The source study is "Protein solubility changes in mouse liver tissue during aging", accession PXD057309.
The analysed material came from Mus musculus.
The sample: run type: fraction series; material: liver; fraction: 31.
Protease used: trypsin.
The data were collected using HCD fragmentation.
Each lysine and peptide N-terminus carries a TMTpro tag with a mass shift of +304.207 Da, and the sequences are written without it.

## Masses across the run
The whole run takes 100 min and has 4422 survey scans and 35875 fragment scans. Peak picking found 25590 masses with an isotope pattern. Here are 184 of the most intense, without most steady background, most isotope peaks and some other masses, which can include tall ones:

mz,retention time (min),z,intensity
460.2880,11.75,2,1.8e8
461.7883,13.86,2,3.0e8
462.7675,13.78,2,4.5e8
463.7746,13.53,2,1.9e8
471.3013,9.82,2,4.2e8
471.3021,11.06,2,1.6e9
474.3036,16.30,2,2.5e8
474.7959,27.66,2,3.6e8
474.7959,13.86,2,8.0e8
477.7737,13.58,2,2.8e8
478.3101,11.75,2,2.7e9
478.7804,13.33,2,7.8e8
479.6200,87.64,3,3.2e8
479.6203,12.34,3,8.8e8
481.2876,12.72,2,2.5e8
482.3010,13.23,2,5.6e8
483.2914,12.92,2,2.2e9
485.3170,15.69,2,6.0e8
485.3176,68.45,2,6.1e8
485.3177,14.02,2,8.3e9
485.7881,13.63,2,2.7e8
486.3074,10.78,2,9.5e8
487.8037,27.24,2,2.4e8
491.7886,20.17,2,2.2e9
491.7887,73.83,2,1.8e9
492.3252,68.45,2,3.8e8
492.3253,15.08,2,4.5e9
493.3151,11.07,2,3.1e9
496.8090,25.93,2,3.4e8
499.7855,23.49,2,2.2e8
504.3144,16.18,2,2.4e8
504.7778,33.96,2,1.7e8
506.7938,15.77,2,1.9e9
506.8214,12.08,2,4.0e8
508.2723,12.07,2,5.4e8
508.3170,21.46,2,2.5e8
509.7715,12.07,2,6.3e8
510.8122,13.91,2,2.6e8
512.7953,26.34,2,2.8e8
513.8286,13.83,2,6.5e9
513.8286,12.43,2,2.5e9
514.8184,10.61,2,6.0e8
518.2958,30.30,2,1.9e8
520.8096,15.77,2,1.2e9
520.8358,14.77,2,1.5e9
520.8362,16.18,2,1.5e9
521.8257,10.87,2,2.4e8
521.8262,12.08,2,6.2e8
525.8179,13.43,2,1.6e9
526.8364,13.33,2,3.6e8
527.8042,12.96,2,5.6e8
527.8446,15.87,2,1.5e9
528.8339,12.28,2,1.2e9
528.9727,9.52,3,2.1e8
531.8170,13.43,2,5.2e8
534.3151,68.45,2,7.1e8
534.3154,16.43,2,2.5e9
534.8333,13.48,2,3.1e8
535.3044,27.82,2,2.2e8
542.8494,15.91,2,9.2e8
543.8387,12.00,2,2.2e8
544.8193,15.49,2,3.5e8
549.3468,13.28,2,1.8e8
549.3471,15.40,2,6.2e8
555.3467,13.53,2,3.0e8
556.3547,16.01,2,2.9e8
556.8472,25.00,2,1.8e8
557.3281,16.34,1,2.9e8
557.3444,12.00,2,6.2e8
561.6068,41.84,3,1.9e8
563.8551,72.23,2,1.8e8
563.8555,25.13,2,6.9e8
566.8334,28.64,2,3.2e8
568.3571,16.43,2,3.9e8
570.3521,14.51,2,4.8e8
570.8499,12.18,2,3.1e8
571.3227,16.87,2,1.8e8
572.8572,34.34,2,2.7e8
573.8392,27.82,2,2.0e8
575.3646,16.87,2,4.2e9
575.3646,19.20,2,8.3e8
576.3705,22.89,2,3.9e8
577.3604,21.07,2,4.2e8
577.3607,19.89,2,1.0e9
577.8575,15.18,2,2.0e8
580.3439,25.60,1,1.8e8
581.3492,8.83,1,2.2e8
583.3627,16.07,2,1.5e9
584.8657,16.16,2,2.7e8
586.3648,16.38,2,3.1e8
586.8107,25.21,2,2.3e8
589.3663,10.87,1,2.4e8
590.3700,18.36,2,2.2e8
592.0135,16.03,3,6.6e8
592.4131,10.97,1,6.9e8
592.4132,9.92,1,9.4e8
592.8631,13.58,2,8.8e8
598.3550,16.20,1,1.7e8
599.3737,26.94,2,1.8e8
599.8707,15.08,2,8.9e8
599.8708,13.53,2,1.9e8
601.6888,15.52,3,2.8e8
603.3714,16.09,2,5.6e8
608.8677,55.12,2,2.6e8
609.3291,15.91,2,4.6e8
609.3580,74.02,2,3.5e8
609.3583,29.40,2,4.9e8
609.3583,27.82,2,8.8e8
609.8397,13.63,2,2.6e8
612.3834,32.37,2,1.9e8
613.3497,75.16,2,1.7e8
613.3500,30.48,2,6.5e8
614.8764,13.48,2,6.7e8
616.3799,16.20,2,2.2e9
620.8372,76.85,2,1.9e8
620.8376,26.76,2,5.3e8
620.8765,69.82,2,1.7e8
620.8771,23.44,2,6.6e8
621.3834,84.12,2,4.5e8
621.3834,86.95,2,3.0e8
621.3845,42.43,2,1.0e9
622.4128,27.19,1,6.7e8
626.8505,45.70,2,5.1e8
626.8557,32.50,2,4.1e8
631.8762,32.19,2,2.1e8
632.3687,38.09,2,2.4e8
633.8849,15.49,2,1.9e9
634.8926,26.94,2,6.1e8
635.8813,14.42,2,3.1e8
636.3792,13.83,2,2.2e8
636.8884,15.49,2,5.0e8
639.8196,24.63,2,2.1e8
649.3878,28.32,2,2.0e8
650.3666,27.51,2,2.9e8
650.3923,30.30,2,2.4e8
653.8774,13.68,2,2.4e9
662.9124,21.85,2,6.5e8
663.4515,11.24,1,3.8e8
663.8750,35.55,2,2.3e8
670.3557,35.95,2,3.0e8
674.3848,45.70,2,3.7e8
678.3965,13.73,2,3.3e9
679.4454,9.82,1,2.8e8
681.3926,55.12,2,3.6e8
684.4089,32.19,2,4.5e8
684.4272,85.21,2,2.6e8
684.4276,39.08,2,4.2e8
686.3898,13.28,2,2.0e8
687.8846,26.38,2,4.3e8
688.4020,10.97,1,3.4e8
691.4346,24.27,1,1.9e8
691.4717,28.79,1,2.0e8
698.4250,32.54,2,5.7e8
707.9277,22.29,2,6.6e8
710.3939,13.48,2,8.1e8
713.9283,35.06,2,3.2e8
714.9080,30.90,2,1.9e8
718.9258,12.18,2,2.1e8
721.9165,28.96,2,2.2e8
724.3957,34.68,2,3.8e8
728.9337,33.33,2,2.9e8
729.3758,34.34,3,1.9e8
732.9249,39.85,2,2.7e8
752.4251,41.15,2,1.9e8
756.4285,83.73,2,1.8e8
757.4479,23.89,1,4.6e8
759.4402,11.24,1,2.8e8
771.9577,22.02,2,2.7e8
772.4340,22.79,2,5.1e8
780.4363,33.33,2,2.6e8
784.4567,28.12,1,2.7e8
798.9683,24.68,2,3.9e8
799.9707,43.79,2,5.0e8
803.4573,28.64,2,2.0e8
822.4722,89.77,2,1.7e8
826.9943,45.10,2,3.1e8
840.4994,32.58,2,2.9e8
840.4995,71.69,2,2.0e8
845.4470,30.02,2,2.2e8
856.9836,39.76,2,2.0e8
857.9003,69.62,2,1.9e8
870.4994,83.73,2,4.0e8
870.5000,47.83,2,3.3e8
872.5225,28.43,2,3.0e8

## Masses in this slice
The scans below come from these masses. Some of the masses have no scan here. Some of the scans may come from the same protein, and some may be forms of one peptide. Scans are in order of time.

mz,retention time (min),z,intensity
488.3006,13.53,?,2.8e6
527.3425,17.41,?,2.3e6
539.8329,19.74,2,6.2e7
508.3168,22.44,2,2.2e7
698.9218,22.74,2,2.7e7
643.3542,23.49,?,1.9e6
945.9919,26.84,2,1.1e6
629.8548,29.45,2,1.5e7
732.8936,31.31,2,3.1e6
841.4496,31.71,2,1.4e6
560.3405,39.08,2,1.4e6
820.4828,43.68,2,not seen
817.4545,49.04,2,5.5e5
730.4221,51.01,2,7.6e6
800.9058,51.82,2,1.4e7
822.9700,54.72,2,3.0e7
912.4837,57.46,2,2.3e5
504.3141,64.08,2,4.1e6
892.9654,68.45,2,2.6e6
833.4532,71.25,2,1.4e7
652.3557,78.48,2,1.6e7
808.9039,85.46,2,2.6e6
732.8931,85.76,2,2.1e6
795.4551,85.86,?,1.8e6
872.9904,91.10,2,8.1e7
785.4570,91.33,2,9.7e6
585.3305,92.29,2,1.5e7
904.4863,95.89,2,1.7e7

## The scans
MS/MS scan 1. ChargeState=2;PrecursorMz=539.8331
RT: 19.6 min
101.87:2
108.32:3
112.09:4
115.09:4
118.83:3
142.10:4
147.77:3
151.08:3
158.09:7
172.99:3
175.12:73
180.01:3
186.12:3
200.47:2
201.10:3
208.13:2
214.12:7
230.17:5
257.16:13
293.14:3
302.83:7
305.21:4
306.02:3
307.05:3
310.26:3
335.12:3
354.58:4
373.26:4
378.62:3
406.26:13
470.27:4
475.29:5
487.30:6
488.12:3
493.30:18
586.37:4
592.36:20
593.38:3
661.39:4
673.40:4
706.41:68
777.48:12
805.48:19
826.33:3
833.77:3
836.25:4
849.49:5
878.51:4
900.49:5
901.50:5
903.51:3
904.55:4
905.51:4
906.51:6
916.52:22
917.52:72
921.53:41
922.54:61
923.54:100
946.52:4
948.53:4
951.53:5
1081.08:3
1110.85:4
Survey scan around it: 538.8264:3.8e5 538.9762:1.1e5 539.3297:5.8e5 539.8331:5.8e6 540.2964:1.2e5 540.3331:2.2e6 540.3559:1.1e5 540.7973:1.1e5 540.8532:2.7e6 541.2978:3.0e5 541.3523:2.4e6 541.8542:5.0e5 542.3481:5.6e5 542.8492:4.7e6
First choice: TSVNVVR 0.99
Protein: Carbamoyl-phosphate synthase [ammonia], mitochondrial (Cps1, Q8C196)
Identified fragments:
112.09: R-NH3 immonium
158.09: y1-NH3
175.12: y1
257.16: y2-NH3
305.21: tag ion
373.26: y3
406.26: b1
470.27: y4-NH3
475.29: b2-H2O
487.30: y4
493.30: b2
586.37: y5
592.36: b3
673.40: y6
706.41: b4
777.48: a5
805.48: b5
904.55: b6

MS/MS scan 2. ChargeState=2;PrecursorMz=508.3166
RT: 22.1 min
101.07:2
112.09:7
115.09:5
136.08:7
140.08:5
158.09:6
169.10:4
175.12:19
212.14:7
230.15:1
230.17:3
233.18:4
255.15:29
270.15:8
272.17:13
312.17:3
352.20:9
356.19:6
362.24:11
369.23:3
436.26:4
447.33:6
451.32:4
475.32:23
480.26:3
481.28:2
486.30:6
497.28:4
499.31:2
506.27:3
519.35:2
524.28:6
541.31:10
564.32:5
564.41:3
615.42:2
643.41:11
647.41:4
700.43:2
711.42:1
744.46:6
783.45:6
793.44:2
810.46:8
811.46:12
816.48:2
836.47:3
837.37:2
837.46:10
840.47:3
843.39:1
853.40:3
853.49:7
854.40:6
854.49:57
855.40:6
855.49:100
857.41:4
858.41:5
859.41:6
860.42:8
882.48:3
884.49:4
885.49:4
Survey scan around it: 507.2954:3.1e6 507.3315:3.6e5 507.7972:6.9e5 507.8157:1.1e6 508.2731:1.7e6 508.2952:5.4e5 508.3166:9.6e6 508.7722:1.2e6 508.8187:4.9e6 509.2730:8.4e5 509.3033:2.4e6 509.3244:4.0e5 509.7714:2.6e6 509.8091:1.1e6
First choice: GIPATPR 0.99
Protein: Glycogen debranching enzyme (Agl, F8VPN4)
Identified fragments:
112.09: R-NH3 immonium
158.09: y1-NH3
175.12: y1
255.15: y2-NH3
270.15: PAT internal
272.17: y2
356.19: y3-NH3
362.24: b1
447.33: a2
475.32: b2
499.31: precursor-H2O(2+)
524.28: y5-NH3
541.31: y5
615.42: a4
643.41: b4
744.46: b5

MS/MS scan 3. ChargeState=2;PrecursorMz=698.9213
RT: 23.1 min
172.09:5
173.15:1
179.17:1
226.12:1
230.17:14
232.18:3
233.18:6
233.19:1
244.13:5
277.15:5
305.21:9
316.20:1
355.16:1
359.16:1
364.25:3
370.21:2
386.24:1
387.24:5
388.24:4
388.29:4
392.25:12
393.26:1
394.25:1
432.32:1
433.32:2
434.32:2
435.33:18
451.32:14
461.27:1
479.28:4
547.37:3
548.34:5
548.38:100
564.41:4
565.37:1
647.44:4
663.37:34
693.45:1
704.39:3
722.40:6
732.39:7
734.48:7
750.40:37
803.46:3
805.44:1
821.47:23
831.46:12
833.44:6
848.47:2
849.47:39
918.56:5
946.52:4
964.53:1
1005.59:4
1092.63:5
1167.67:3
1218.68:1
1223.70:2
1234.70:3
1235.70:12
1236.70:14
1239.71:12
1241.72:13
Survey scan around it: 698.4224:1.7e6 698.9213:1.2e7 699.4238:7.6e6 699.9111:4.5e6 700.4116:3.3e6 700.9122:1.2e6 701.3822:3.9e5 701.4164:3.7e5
First choice: SSPQEIK 0.90
Protein: Ubiquitin conjugation factor E4 A (Ube4a, E9Q735)
Identified fragments:
305.21: tag ion
364.25: a1
392.25: b1
451.32: y1
461.27: b2-H2O
479.28: b2
548.34: a3
564.41: y2
693.45: y3
704.39: b4
805.44: a5
833.44: b5
918.56: y5
946.52: b6
1005.59: y6

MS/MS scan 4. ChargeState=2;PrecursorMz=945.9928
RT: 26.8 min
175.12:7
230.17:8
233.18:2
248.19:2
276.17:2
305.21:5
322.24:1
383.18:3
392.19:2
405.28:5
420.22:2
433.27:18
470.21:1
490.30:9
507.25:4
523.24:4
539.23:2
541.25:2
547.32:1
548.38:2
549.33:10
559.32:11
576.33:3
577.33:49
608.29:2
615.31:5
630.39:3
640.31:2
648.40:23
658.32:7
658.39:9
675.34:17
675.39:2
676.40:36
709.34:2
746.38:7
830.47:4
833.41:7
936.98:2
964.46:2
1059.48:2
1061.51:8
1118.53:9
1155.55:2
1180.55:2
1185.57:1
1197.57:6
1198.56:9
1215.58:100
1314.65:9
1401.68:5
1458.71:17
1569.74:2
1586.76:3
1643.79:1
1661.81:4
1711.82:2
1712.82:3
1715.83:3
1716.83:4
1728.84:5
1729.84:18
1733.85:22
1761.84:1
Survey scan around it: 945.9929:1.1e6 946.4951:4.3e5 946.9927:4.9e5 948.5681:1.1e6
First choice: QGSVPGPMSAPASGSTR 0.99
Protein: E3 ubiquitin-protein ligase TRIM47 (Trim47, Q8C0E3)
Identified fragments:
175.12: y1
276.17: y2
305.21: tag ion
383.18: PGPM internal
405.28: a1
420.22: y4
433.27: b1
470.21: PGPMS internal
490.30: b2
507.25: y5
541.25: PGPMSA internal
549.33: a3
559.32: b3-H2O
577.33: b3
608.29: y13(2+)
648.40: a4
658.32: y7-NH3
658.39: b4-H2O
675.34: y7
676.40: b4
746.38: y8
830.47: b6
833.41: y9
936.98: precursor-H2O(2+)
964.46: y10
1061.51: y11
1118.53: y12
1197.57: y13-H2O
1198.56: y13-NH3
1215.58: y13
1314.65: y14
1401.68: y15
1458.71: y16

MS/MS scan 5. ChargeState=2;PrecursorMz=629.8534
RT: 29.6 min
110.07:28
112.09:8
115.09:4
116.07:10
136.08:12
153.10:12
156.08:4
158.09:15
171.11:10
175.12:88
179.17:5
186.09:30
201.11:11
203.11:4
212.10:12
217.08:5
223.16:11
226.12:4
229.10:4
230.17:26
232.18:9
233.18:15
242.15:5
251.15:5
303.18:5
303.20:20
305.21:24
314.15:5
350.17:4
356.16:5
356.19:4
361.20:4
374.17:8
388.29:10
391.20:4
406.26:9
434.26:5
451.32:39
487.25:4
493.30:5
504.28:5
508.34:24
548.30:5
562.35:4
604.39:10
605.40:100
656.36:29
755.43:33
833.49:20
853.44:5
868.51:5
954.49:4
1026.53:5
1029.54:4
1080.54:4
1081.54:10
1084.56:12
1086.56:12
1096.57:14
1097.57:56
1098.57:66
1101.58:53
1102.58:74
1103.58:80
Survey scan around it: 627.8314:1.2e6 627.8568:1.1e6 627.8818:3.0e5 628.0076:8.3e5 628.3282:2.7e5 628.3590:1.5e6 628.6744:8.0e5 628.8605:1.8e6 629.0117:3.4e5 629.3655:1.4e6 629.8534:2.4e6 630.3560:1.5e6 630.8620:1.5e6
First choice: TSYVLSER 0.99
Protein: Alpha-mannosidase 2C1 (Man2c1, Q91W89)
Identified fragments:
112.09: R-NH3 immonium
136.08: Y immonium
158.09: y1-NH3
175.12: y1
305.21: tag ion
374.17: y3-NH3
391.20: y3
406.26: b1
487.25: y4-NH3
493.30: b2
504.28: y4
656.36: b3
755.43: b4
853.44: y7
868.51: b5

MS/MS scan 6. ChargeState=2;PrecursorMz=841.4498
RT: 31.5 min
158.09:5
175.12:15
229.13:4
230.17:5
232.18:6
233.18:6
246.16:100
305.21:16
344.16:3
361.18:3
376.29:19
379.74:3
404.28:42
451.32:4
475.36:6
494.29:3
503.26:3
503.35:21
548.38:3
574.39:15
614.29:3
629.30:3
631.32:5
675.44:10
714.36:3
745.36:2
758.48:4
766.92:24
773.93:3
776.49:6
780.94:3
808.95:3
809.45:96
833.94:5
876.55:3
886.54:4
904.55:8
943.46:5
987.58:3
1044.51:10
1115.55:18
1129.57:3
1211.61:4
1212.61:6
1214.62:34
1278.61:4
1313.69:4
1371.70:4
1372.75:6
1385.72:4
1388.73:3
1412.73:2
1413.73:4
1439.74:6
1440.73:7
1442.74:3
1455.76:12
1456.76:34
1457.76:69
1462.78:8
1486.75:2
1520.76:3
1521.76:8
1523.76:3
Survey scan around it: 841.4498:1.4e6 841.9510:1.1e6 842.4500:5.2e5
First choice: VVATTQM[Oxidation]QAADAR 0.99
Protein: Aminopeptidase N (Anpep, P97449)
Identified fragments:
158.09: y1-NH3
175.12: y1
229.13: y2-NH3
246.16: y2
305.21: tag ion
344.16: y3-NH3
361.18: y3
376.29: a1
404.28: b1
475.36: a2
503.26: y5
503.35: b2
574.39: b3
614.29: y6-NH3
631.32: y6
675.44: b4
714.36: y7-CH4SO
758.48: b5-H2O
776.49: b5
809.45: precursor-CH4SO(2+)
876.55: a6
886.54: b6-H2O
904.55: b6
943.46: y9-CH4SO
987.58: b7-CH4SO
1044.51: y10-CH4SO
1115.55: y11-CH4SO
1214.62: y12-CH4SO
1278.61: y12
1372.75: b11-CH4SO

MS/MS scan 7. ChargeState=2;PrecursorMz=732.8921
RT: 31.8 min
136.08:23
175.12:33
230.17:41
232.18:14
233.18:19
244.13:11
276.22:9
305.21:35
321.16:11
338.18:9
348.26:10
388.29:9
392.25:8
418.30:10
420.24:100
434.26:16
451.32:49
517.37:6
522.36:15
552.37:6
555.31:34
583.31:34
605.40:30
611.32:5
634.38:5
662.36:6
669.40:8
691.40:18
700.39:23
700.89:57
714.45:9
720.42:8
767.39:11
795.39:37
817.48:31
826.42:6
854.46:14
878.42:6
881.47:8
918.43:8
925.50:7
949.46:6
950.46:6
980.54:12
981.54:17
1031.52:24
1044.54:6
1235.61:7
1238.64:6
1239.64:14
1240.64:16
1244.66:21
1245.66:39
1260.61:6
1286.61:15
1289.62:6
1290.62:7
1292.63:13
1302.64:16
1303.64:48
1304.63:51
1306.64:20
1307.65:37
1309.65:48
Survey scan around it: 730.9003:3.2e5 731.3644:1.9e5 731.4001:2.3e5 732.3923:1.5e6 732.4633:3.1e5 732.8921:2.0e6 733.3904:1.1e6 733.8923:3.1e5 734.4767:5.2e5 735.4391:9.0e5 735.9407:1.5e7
First choice: EISGYATTYR 0.90
Protein: Beta-1,4 N-acetylgalactosaminyltransferase 1 (B4galnt1, Q09200)
Identified fragments:
136.08: Y immonium
175.12: y1
305.21: tag ion
321.16: y2-NH3
338.18: y2
434.26: b1
611.32: y5
634.38: b3
691.40: b4
854.46: b5
918.43: y8
925.50: b6
1031.52: y9
Probable co-eluting peptide: DYPDM[Oxidation]AK/2 at m/z 732.39, with y1 451.32, y2 522.36, b2 583.31, y3 669.40, b4 795.39, y5 881.47, y6 1044.54

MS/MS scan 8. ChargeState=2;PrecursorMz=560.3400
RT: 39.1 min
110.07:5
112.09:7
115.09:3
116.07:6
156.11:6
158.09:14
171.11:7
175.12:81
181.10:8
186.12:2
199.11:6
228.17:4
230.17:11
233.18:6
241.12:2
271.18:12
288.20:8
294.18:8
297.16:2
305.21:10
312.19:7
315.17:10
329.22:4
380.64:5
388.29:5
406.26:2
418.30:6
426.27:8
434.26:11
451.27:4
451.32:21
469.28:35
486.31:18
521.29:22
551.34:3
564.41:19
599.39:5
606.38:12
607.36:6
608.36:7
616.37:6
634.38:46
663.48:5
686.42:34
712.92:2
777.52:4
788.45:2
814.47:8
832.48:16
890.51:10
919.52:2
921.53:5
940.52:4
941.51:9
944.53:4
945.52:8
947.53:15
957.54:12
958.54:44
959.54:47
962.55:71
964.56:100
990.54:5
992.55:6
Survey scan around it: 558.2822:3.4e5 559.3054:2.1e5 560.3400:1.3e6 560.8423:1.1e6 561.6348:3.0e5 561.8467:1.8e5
First choice: ESLPTLR 0.99
Protein: Dynamin-2 (Dnm2, P39054)
Identified fragments:
112.09: R-NH3 immonium
158.09: y1-NH3
175.12: y1
271.18: y2-NH3
288.20: y2
294.18: LPT-H2O internal
305.21: tag ion
312.19: LPT internal
406.26: a1
434.26: b1
469.28: y4-NH3
486.31: y4
521.29: b2
551.34: precursor-H2O(2+)
599.39: y5
606.38: a3
616.37: b3-H2O
634.38: b3
686.42: y6
814.47: b5-H2O
832.48: b5

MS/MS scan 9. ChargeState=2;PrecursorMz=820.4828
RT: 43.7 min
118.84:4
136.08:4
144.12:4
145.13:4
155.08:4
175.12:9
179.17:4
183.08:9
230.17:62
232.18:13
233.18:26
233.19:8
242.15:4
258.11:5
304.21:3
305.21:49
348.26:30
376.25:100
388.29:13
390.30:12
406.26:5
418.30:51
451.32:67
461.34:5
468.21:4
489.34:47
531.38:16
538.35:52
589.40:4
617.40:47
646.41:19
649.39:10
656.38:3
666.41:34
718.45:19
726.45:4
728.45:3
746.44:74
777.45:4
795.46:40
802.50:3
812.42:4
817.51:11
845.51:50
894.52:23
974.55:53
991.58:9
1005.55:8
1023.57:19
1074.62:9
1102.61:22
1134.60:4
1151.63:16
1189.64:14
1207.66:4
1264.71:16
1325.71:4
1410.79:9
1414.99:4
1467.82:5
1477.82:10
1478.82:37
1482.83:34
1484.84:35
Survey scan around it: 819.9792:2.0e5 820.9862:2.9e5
First choice: ALQEVEQSK 0.99
Protein: E3 ubiquitin-protein ligase TRIM47 (Trim47, Q8C0E3)
Identified fragments:
242.15: LQ internal
258.11: QE internal
305.21: tag ion
348.26: a1
376.25: b1
451.32: y1
461.34: a2
489.34: b2
538.35: y2
589.40: a3
617.40: b3
649.39: y3-NH3
666.41: y3
718.45: a4
746.44: b4
777.45: y4-H2O
795.46: y4
817.51: a5
845.51: b5
894.52: y5
974.55: b6
1005.55: y6-H2O
1023.57: y6
1074.62: a7
1102.61: b7
1134.60: y7-NH3
1151.63: y7
1189.64: b8
1264.71: y8

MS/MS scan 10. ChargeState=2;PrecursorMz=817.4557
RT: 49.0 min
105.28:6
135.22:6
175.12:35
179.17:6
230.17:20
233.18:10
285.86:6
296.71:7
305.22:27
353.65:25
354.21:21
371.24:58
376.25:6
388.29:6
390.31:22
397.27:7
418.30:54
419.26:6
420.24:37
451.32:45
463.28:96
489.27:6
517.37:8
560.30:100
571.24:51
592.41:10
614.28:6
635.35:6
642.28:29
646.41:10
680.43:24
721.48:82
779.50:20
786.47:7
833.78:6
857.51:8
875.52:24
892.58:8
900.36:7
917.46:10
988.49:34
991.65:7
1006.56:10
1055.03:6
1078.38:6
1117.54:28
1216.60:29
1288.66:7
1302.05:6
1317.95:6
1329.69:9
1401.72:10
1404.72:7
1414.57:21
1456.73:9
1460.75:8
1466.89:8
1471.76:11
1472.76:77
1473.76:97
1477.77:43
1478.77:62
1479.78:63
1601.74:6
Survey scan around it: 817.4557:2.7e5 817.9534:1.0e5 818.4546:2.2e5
First choice: LVEASAMQEPVR 0.99
Protein: Peroxisome assembly protein 12 (Pex12, Q8VC48)
Identified fragments:
175.12: y1
305.22: tag ion
354.21: y3-NH3
371.24: y3
390.31: a1
418.30: b1
517.37: b2
646.41: b3
786.47: b5-H2O
857.51: b6-H2O
875.52: b6
917.46: y8
988.49: y9
1006.56: b7
1117.54: y10
1216.60: y11

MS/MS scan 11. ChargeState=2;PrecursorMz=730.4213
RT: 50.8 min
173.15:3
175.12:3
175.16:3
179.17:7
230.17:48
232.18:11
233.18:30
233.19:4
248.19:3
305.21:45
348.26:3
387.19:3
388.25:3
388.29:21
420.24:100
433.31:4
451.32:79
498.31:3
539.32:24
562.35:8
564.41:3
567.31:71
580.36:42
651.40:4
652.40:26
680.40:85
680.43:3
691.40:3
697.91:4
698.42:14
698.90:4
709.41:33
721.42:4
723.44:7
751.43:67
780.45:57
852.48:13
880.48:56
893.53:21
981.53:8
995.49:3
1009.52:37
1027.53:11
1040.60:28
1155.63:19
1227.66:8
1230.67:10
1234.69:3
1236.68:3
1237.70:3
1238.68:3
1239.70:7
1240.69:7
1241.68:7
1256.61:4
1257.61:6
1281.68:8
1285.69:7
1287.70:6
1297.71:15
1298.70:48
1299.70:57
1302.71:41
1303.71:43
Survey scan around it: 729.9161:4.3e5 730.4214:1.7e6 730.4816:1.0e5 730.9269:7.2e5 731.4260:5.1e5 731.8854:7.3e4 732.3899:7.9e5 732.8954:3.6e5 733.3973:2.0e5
First choice: DFLAEEK 0.99
Protein: Retinol dehydrogenase 11 (Rdh11, Q9QYF1)
Identified fragments:
305.21: tag ion
420.24: b1
433.31: y1-H2O
451.32: y1
539.32: a2
562.35: y2-H2O
567.31: b2
580.36: y2
652.40: a3
680.40: b3
691.40: y3-H2O
709.41: y3
721.42: precursor-H2O(2+)
723.44: a4
751.43: b4
780.45: y4
852.48: a5
880.48: b5
893.53: y5
981.53: a6
1009.52: b6
1040.60: y6

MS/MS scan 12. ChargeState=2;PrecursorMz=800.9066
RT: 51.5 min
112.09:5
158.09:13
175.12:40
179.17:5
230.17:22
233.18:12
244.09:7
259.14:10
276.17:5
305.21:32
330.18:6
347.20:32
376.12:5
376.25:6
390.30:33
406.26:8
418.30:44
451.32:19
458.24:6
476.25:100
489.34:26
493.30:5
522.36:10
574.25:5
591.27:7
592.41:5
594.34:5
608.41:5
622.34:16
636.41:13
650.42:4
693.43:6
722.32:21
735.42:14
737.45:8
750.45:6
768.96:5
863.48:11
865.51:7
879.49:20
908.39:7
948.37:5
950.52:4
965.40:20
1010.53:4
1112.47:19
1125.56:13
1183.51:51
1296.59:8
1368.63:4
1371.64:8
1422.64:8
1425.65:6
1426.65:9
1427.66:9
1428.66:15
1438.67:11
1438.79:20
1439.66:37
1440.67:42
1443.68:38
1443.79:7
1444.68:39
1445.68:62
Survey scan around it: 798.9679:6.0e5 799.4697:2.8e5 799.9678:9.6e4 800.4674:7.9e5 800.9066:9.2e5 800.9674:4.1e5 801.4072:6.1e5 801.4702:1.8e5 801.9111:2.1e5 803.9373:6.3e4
First choice: IAFGGEMDEATR 0.99
Protein: Aldehyde dehydrogenase family 3 member A2 (Aldh3a2, P47740)
Identified fragments:
112.09: R-NH3 immonium
158.09: y1-NH3
175.12: y1
244.09: GGE internal
259.14: y2-NH3
276.17: y2
305.21: tag ion
330.18: y3-NH3
347.20: y3
376.12: EMD internal
390.30: a1
418.30: b1
458.24: y4-H2O
476.25: y4
489.34: b2
574.25: y5-NH3
591.27: y5
608.41: a3
636.41: b3
693.43: b4
722.32: y6
750.45: b5
879.49: b6
908.39: y8
948.37: y9-NH3
965.40: y9
1010.53: b7
1112.47: y10
1125.56: b8
1183.51: y11
Probable co-eluting peptide: TSEIQSQAK/2 at m/z 800.47, with y1 451.32, b2 493.30, y2 522.36, b3 622.34, y3 650.42, b4 735.42, y4 737.45, b5 863.48, y5 865.51, b6 950.52

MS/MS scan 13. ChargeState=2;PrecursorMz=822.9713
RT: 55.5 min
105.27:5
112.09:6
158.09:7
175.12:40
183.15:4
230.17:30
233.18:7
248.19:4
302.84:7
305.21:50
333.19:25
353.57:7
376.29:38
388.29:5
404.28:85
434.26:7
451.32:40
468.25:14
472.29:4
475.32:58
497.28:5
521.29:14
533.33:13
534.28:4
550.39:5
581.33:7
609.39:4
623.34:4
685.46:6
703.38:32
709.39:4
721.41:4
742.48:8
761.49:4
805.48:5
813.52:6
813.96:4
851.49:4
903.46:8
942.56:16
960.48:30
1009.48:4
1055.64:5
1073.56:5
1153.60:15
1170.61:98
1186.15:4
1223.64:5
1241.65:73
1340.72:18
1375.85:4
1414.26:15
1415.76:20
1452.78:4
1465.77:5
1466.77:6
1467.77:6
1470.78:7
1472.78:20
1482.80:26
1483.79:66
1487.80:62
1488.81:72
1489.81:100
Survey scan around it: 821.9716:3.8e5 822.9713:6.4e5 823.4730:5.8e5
First choice: VAPLGAELQESAR 0.99
Protein: Apolipoprotein A-I (Apoa1, Q00623)
Identified fragments:
112.09: R-NH3 immonium
158.09: y1-NH3
175.12: y1
305.21: tag ion
333.19: y3
376.29: a1
404.28: b1
468.25: PLGAE internal
475.32: b2
581.33: PLGAEL internal
685.46: b4
703.38: y6
742.48: b5
813.52: b6
813.96: precursor-H2O(2+)
903.46: y8
942.56: b7
960.48: y9
1055.64: b8
1073.56: y10
1153.60: y11-NH3
1170.61: y11
1223.64: y12-H2O
1241.65: y12

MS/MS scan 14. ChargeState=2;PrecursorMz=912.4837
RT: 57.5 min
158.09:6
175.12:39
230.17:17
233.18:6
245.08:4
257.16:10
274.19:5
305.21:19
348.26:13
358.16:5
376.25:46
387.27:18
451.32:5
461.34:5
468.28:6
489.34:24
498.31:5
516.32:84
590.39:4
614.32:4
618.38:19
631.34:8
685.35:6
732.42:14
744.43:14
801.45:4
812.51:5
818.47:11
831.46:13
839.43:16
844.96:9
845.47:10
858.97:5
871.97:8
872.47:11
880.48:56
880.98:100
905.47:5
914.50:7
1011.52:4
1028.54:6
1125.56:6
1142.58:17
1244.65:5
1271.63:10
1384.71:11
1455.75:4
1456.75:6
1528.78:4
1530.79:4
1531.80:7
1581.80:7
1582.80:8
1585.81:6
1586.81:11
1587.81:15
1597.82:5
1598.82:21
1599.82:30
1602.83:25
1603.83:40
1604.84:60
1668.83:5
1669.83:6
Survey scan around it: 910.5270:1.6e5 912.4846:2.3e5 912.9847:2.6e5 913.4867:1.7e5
First choice: ALENNM[Oxidation]SLDEIVR 0.99
Protein: Carbamoyl-phosphate synthase [ammonia], mitochondrial (Cps1, Q8C196)
Identified fragments:
158.09: y1-NH3
175.12: y1
257.16: y2-NH3
274.19: y2
305.21: tag ion
348.26: a1
358.16: LDE internal
376.25: b1
387.27: y3
461.34: a2
489.34: b2
498.31: y4-H2O
516.32: y4
590.39: a3
614.32: y5-NH3
618.38: b3
631.34: y5
732.42: b4
744.43: y6
831.46: y7
880.48: precursor-CH4SO(2+)
880.98: precursor-CH4SO(2+) iso1
914.50: y8-CH4SO
1028.54: y9-CH4SO
1142.58: y10-CH4SO
1244.65: b9-CH4SO
1271.63: y11-CH4SO
1384.71: y12-CH4SO

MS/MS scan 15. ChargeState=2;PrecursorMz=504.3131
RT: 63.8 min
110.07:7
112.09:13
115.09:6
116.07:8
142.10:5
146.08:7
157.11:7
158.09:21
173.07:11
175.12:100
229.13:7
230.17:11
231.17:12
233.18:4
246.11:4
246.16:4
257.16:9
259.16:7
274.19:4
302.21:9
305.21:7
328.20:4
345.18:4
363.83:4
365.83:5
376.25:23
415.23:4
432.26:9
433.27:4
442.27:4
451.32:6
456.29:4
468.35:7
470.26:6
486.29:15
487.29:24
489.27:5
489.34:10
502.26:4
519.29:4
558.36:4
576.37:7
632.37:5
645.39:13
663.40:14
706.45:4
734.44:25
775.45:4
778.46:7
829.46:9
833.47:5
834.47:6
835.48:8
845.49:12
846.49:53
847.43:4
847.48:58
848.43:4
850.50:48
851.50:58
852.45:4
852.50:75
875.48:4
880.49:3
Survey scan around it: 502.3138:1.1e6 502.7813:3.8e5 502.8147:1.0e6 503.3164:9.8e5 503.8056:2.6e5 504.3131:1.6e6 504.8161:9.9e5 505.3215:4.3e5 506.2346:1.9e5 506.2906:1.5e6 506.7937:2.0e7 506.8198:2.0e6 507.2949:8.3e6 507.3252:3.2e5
First choice: AISSAVR 0.99
Protein: Fructose-1,6-bisphosphatase 1 (Fbp1, Q9QXD6) (or a close relative)
Identified fragments:
112.09: R-NH3 immonium
157.11: y1-H2O
158.09: y1-NH3
175.12: y1
246.11: SSA internal
257.16: y2-NH3
274.19: y2
305.21: tag ion
328.20: y3-NH3
345.18: SSAV internal
376.25: b1
415.23: y4-NH3
432.26: y4
489.34: b2
502.26: y5-NH3
519.29: y5
558.36: b3-H2O
576.37: b3
632.37: y6
645.39: b4-H2O
663.40: b4
706.45: a5
734.44: b5

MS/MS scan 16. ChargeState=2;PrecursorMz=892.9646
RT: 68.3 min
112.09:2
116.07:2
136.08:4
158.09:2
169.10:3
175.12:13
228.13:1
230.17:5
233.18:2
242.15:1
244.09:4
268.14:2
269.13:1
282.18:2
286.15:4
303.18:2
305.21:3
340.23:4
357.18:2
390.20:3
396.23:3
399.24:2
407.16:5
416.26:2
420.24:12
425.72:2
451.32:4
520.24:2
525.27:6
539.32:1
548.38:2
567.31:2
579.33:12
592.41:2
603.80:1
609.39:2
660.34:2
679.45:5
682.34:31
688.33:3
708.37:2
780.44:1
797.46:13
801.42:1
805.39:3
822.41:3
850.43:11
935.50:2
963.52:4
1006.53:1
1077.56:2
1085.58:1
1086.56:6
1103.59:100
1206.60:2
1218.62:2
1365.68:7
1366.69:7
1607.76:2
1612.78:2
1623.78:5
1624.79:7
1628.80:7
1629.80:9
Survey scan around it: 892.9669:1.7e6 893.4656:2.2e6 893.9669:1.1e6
First choice: DFDPAINEYLQR 0.99
Protein: Fructose-1,6-bisphosphatase 1 (Fbp1, Q9QXD6)
Identified fragments:
112.09: R-NH3 immonium
136.08: Y immonium
158.09: y1-NH3
169.10: PA internal
175.12: y1
228.13: IN internal
242.15: LQ internal
244.09: NE internal
282.18: PAI internal
286.15: y2-NH3
303.18: y2
305.21: tag ion
357.18: INE internal
396.23: PAIN internal
399.24: y3-NH3
407.16: NEY internal
416.26: y3
420.24: b1
520.24: INEY internal
525.27: PAINE internal
539.32: a2
567.31: b2
579.33: y4
682.34: b3
688.33: PAINEY internal
708.37: y5
805.39: y6-NH3
822.41: y6
850.43: b5
935.50: y7
963.52: b6
1006.53: y8
1077.56: b7
1085.58: y9-H2O
1086.56: y9-NH3
1103.59: y9
1206.60: b8
1218.62: y10
1365.68: y11
1366.69: y11 iso1

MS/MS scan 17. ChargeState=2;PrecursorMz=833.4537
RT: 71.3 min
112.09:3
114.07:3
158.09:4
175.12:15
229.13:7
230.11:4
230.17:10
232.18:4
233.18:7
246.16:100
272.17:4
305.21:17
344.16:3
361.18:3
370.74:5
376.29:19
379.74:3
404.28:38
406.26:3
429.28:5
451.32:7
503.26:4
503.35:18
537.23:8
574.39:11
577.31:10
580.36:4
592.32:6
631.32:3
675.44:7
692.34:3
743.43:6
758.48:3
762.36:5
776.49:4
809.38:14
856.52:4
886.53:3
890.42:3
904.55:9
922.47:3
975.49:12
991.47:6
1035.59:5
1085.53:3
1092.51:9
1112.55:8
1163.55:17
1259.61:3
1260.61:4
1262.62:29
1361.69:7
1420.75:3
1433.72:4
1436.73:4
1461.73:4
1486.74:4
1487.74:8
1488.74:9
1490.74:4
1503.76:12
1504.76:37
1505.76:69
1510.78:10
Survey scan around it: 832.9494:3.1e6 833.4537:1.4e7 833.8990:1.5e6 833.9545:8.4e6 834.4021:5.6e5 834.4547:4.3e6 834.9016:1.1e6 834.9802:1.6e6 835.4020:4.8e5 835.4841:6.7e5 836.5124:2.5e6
Compared with scan 6, the neutral mass is about 15.99 Da lighter. Shared peaks include that scan's b4, b5, b6, y1, y2, y3, y5 and y6. Shifted by that mass: that scan's y12 to 1262.62.
First choice: VVATTQMQAADAR 0.99
Protein: Aminopeptidase N (Anpep, P97449)
Identified fragments:
112.09: R-NH3 immonium
158.09: y1-NH3
175.12: y1
229.13: y2-NH3
230.11: TQ internal
246.16: y2
305.21: tag ion
344.16: y3-NH3
361.18: y3
376.29: a1
404.28: b1
503.26: y5
503.35: b2
574.39: b3
631.32: y6
675.44: b4
758.48: b5-H2O
762.36: y7
776.49: b5
886.53: b6-H2O
890.42: y8
904.55: b6
991.47: y9
1035.59: b7
1092.51: y10
1163.55: y11
1262.62: y12
1420.75: b11

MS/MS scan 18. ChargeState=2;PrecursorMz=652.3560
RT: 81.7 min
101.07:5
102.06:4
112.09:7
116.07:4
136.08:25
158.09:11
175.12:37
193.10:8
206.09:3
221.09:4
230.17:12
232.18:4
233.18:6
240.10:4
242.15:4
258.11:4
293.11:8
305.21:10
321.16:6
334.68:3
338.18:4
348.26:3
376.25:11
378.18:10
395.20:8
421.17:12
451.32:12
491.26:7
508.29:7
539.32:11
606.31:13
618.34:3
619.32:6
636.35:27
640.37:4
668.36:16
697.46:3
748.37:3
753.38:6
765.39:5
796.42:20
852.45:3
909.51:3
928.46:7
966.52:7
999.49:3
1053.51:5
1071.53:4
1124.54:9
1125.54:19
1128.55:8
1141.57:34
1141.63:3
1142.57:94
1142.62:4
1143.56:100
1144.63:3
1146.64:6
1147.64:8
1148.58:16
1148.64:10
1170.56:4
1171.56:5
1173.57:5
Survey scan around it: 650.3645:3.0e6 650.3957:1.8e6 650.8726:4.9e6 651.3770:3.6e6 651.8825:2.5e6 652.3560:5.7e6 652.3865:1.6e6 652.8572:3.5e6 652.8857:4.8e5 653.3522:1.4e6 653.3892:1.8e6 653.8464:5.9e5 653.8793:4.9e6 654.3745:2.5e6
First choice: AYEQLGYR 0.99
Protein: Sodium-coupled neutral amino acid transporter 3 (Slc38a3, Q9DCP2)
Identified fragments:
101.07: Q immonium
102.06: E immonium
112.09: R-NH3 immonium
136.08: Y immonium
158.09: y1-NH3
175.12: y1
305.21: tag ion
321.16: y2-NH3
338.18: y2
348.26: a1
376.25: b1
378.18: y3-NH3
395.20: y3
421.17: YEQ internal
491.26: y4-NH3
508.29: y4
539.32: b2
619.32: y5-NH3
636.35: y5
640.37: a3
668.36: b3
748.37: y6-NH3
765.39: y6
796.42: b4
909.51: b5
928.46: y7
966.52: b6

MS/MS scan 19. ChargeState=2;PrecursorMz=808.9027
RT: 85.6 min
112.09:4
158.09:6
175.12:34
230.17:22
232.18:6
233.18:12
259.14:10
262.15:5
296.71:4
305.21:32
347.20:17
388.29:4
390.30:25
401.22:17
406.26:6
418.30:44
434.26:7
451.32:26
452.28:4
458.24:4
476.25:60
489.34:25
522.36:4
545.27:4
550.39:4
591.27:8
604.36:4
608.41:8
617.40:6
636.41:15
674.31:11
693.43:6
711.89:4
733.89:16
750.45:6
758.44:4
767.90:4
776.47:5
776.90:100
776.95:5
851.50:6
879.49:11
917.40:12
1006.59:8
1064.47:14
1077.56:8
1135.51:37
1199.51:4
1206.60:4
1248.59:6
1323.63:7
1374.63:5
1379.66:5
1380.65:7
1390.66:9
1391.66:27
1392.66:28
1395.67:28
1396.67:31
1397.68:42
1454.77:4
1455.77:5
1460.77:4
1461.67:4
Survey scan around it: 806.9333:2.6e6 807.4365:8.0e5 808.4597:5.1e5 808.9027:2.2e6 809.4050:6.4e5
Compared with scan 12, the neutral mass is about 15.99 Da heavier. Recurring here: that scan's b3, b4, b5, b6, y1, y3, y4 and y5. Moved by the same mass: that scan's y11 to 1199.51.
First choice: IAFGGEM[Oxidation]DEATR 0.99
Protein: Aldehyde dehydrogenase family 3 member A2 (Aldh3a2, P47740)
Identified fragments:
112.09: R-NH3 immonium
158.09: y1-NH3
175.12: y1
259.14: y2-NH3
305.21: tag ion
347.20: y3
390.30: a1
418.30: b1
458.24: y4-H2O
476.25: y4
489.34: b2
591.27: y5
608.41: a3
636.41: b3
674.31: y6-CH4SO
693.43: b4
750.45: b5
776.90: precursor-CH4SO(2+)
851.50: a6
879.49: b6
917.40: y9-CH4SO
1064.47: y10-CH4SO
1077.56: b8-CH4SO
1135.51: y11-CH4SO
1199.51: y11
1206.60: b9-CH4SO
1323.63: b10-H2O

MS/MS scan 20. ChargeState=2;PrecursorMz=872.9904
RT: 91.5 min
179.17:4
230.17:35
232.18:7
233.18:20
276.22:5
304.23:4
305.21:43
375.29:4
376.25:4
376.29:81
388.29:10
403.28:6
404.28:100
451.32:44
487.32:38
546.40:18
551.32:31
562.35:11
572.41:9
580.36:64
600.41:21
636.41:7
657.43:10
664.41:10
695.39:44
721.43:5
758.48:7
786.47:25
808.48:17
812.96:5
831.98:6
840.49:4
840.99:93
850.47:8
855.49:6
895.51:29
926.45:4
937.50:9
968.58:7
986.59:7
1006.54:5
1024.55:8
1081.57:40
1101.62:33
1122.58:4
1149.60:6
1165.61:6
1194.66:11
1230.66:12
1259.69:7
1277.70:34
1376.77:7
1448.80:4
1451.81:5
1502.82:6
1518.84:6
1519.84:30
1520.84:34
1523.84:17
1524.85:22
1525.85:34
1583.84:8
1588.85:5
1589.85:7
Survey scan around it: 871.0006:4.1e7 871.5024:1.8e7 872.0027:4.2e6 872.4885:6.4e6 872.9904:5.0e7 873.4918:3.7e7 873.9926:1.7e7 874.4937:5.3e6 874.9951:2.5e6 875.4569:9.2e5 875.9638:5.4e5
First choice: VM[Oxidation]IGESIDEK 0.99
Protein: Carbamoyl-phosphate synthase [ammonia], mitochondrial (Cps1, Q8C196)
Identified fragments:
305.21: tag ion
376.29: a1
404.28: b1
451.32: y1
487.32: b2-CH4SO
551.32: b2
562.35: y2-H2O
580.36: y2
600.41: b3-CH4SO
636.41: a3
657.43: b4-CH4SO
664.41: b3
695.39: y3
721.43: b4
786.47: b5-CH4SO
808.48: y4
840.99: precursor-CH4SO(2+)
850.47: b5
895.51: y5
937.50: b6
986.59: b7-CH4SO
1006.54: y6-H2O
1024.55: y6
1081.57: y7
1101.62: b8-CH4SO
1165.61: b8
1194.66: y8
1230.66: b9-CH4SO
1277.70: y9-CH4SO

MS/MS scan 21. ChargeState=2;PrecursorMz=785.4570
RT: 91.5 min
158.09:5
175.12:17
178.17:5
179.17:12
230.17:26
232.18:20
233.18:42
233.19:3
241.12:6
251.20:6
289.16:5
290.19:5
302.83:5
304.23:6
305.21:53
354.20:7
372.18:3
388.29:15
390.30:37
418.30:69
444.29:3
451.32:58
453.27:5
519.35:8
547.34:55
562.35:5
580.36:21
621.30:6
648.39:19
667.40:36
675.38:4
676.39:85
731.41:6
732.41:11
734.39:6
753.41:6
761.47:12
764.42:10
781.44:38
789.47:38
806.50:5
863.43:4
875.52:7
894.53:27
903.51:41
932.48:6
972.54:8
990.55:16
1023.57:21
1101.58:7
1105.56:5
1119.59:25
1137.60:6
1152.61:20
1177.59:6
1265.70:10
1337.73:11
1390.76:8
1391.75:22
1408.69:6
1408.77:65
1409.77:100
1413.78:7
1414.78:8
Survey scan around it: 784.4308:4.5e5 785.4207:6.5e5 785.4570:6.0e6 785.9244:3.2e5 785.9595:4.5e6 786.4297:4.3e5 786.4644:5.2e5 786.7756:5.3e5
First choice: LEELNSEK 0.99
Protein: Glycogen debranching enzyme (Agl, F8VPN4)
Identified fragments:
305.21: tag ion
372.18: EEL internal
390.30: a1
418.30: b1
451.32: y1
519.35: a2
547.34: b2
562.35: y2-H2O
580.36: y2
648.39: a3
667.40: y3
676.39: b3
761.47: a4
764.42: y4-NH3
781.44: y4
789.47: b4
875.52: a5
894.53: y5
903.51: b5
972.54: b6-H2O
990.55: b6
1023.57: y6
1101.58: b7-H2O
1119.59: b7
1152.61: y7

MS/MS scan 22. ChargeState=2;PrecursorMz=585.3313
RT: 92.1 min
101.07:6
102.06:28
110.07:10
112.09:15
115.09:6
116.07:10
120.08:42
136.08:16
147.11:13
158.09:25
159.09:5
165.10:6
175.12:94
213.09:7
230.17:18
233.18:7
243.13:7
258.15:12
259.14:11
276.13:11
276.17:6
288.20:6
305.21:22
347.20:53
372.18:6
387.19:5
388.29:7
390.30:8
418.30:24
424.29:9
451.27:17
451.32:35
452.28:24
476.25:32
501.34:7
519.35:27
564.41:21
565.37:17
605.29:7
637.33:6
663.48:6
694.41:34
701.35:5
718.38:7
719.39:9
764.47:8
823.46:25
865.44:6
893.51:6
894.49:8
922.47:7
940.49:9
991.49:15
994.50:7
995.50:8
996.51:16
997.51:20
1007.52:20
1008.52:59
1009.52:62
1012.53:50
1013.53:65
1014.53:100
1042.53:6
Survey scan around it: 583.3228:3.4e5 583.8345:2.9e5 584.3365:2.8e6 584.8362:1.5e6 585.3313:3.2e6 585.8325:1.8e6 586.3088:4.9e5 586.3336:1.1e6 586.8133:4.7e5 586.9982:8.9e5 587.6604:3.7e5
First choice: FLEEATR 0.99
Protein: Carbamoyl-phosphate synthase [ammonia], mitochondrial (Cps1, Q8C196)
Identified fragments:
102.06: E immonium
112.09: R-NH3 immonium
120.08: F immonium
158.09: y1-NH3
175.12: y1
259.14: y2-NH3
276.17: y2
305.21: tag ion
347.20: y3
372.18: LEE internal
424.29: a1
452.28: b1
476.25: y4
565.37: b2
605.29: y5
694.41: b3
701.35: y6-NH3
718.38: y6
823.46: b4
894.49: b5

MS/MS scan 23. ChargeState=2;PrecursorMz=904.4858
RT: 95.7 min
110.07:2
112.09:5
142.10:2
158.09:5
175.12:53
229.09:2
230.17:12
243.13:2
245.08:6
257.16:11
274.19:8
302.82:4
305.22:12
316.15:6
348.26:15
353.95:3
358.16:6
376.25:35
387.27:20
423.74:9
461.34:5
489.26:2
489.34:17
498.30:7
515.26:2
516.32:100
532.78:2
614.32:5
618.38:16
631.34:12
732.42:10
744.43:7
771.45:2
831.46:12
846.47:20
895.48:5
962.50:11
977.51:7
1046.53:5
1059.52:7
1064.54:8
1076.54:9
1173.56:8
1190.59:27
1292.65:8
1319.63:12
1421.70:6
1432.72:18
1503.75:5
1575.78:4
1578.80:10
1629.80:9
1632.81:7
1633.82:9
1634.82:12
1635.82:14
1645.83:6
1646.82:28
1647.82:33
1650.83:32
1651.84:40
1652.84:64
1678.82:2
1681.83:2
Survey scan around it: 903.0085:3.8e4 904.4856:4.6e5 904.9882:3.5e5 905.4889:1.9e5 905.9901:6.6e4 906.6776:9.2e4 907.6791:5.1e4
Compared with scan 14, the neutral mass is about 16.00 Da lighter. The peaks in common include scan 14's b4, y1, y2, y3, y4, y5, y6 and y7.
First choice: ALENNMSLDEIVR 0.99
Protein: Carbamoyl-phosphate synthase [ammonia], mitochondrial (Cps1, Q8C196)
Identified fragments:
112.09: R-NH3 immonium
158.09: y1-NH3
175.12: y1
229.09: NN internal
243.13: LE internal
245.08: DE internal
257.16: y2-NH3
274.19: y2
305.22: tag ion
316.15: SLD internal
348.26: a1
358.16: LDE internal
376.25: b1
387.27: y3
461.34: a2
489.34: b2
498.30: y4-H2O
516.32: y4
614.32: y5-NH3
618.38: b3
631.34: y5
732.42: b4
744.43: y6
831.46: y7
846.47: b5
895.48: precursor-H2O(2+)
962.50: y8
977.51: b6
1046.53: b7-H2O
1059.52: y9-NH3
1064.54: b7
1076.54: y9
1173.56: y10-NH3
1190.59: y10
1292.65: b9
1319.63: y11
1421.70: b10
1432.72: y12

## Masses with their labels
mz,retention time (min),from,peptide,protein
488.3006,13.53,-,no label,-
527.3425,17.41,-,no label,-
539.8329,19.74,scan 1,TSVNVVR,Cps1
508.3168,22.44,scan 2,GIPATPR,Agl
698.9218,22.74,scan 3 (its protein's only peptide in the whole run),SSPQEIK,Ube4a (rests on one peptide)
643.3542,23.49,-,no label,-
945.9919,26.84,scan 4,QGSVPGPMSAPASGSTR,Trim47
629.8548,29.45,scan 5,TSYVLSER,Man2c1
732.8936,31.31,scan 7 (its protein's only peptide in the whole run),EISGYATTYR,B4galnt1 (rests on one peptide)
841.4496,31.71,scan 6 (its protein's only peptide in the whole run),VVATTQM[Oxidation]QAADAR,Anpep (rests on one peptide)
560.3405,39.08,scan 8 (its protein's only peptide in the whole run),ESLPTLR,Dnm2 (rests on one peptide)
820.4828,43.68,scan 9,ALQEVEQSK,Trim47
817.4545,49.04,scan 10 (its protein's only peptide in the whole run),LVEASAMQEPVR,Pex12 (rests on one peptide)
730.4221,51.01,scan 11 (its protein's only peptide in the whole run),DFLAEEK,Rdh11 (rests on one peptide)
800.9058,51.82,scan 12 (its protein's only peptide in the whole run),IAFGGEMDEATR,Aldh3a2 (rests on one peptide)
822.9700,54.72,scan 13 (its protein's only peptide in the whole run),VAPLGAELQESAR,Apoa1 (rests on one peptide)
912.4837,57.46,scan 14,ALENNM[Oxidation]SLDEIVR,Cps1
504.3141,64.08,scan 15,AISSAVR,Fbp1 (or a close relative)
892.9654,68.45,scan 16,DFDPAINEYLQR,Fbp1
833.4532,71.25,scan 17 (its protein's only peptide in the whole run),VVATTQMQAADAR,Anpep (rests on one peptide)
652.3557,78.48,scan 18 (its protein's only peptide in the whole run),AYEQLGYR,Slc38a3 (rests on one peptide)
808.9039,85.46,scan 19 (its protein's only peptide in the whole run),IAFGGEM[Oxidation]DEATR,Aldh3a2 (rests on one peptide)
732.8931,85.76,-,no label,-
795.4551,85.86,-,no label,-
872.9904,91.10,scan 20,VM[Oxidation]IGESIDEK,Cps1
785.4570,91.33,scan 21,LEELNSEK,Agl
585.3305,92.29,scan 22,FLEEATR,Cps1
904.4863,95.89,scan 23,ALENNMSLDEIVR,Cps1

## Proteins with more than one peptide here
- Scans 1, 14, 20, 22 and 23: 4 peptides of Carbamoyl-phosphate synthase [ammonia], mitochondrial (Cps1, Q8C196). These scans cover residues 683-689, 857-869, 1151-1157 and 1282-1291 of its 1500 residues.
- Scans 2 and 21: 2 peptides of Glycogen debranching enzyme (Agl, F8VPN4). These scans cover residues 378-385 and 1273-1279 of its 1532 residues.
- Scans 4 and 9: 2 peptides of E3 ubiquitin-protein ligase TRIM47 (Trim47, Q8C0E3). These scans cover residues 81-97 and 226-234 of its 641 residues.
- Scans 15 and 16: 2 peptides of Fructose-1,6-bisphosphatase 1 (Fbp1, Q9QXD6). These scans cover residues 44-50 and 219-230 of its 338 residues. 1 of the peptides could also come from a close relative.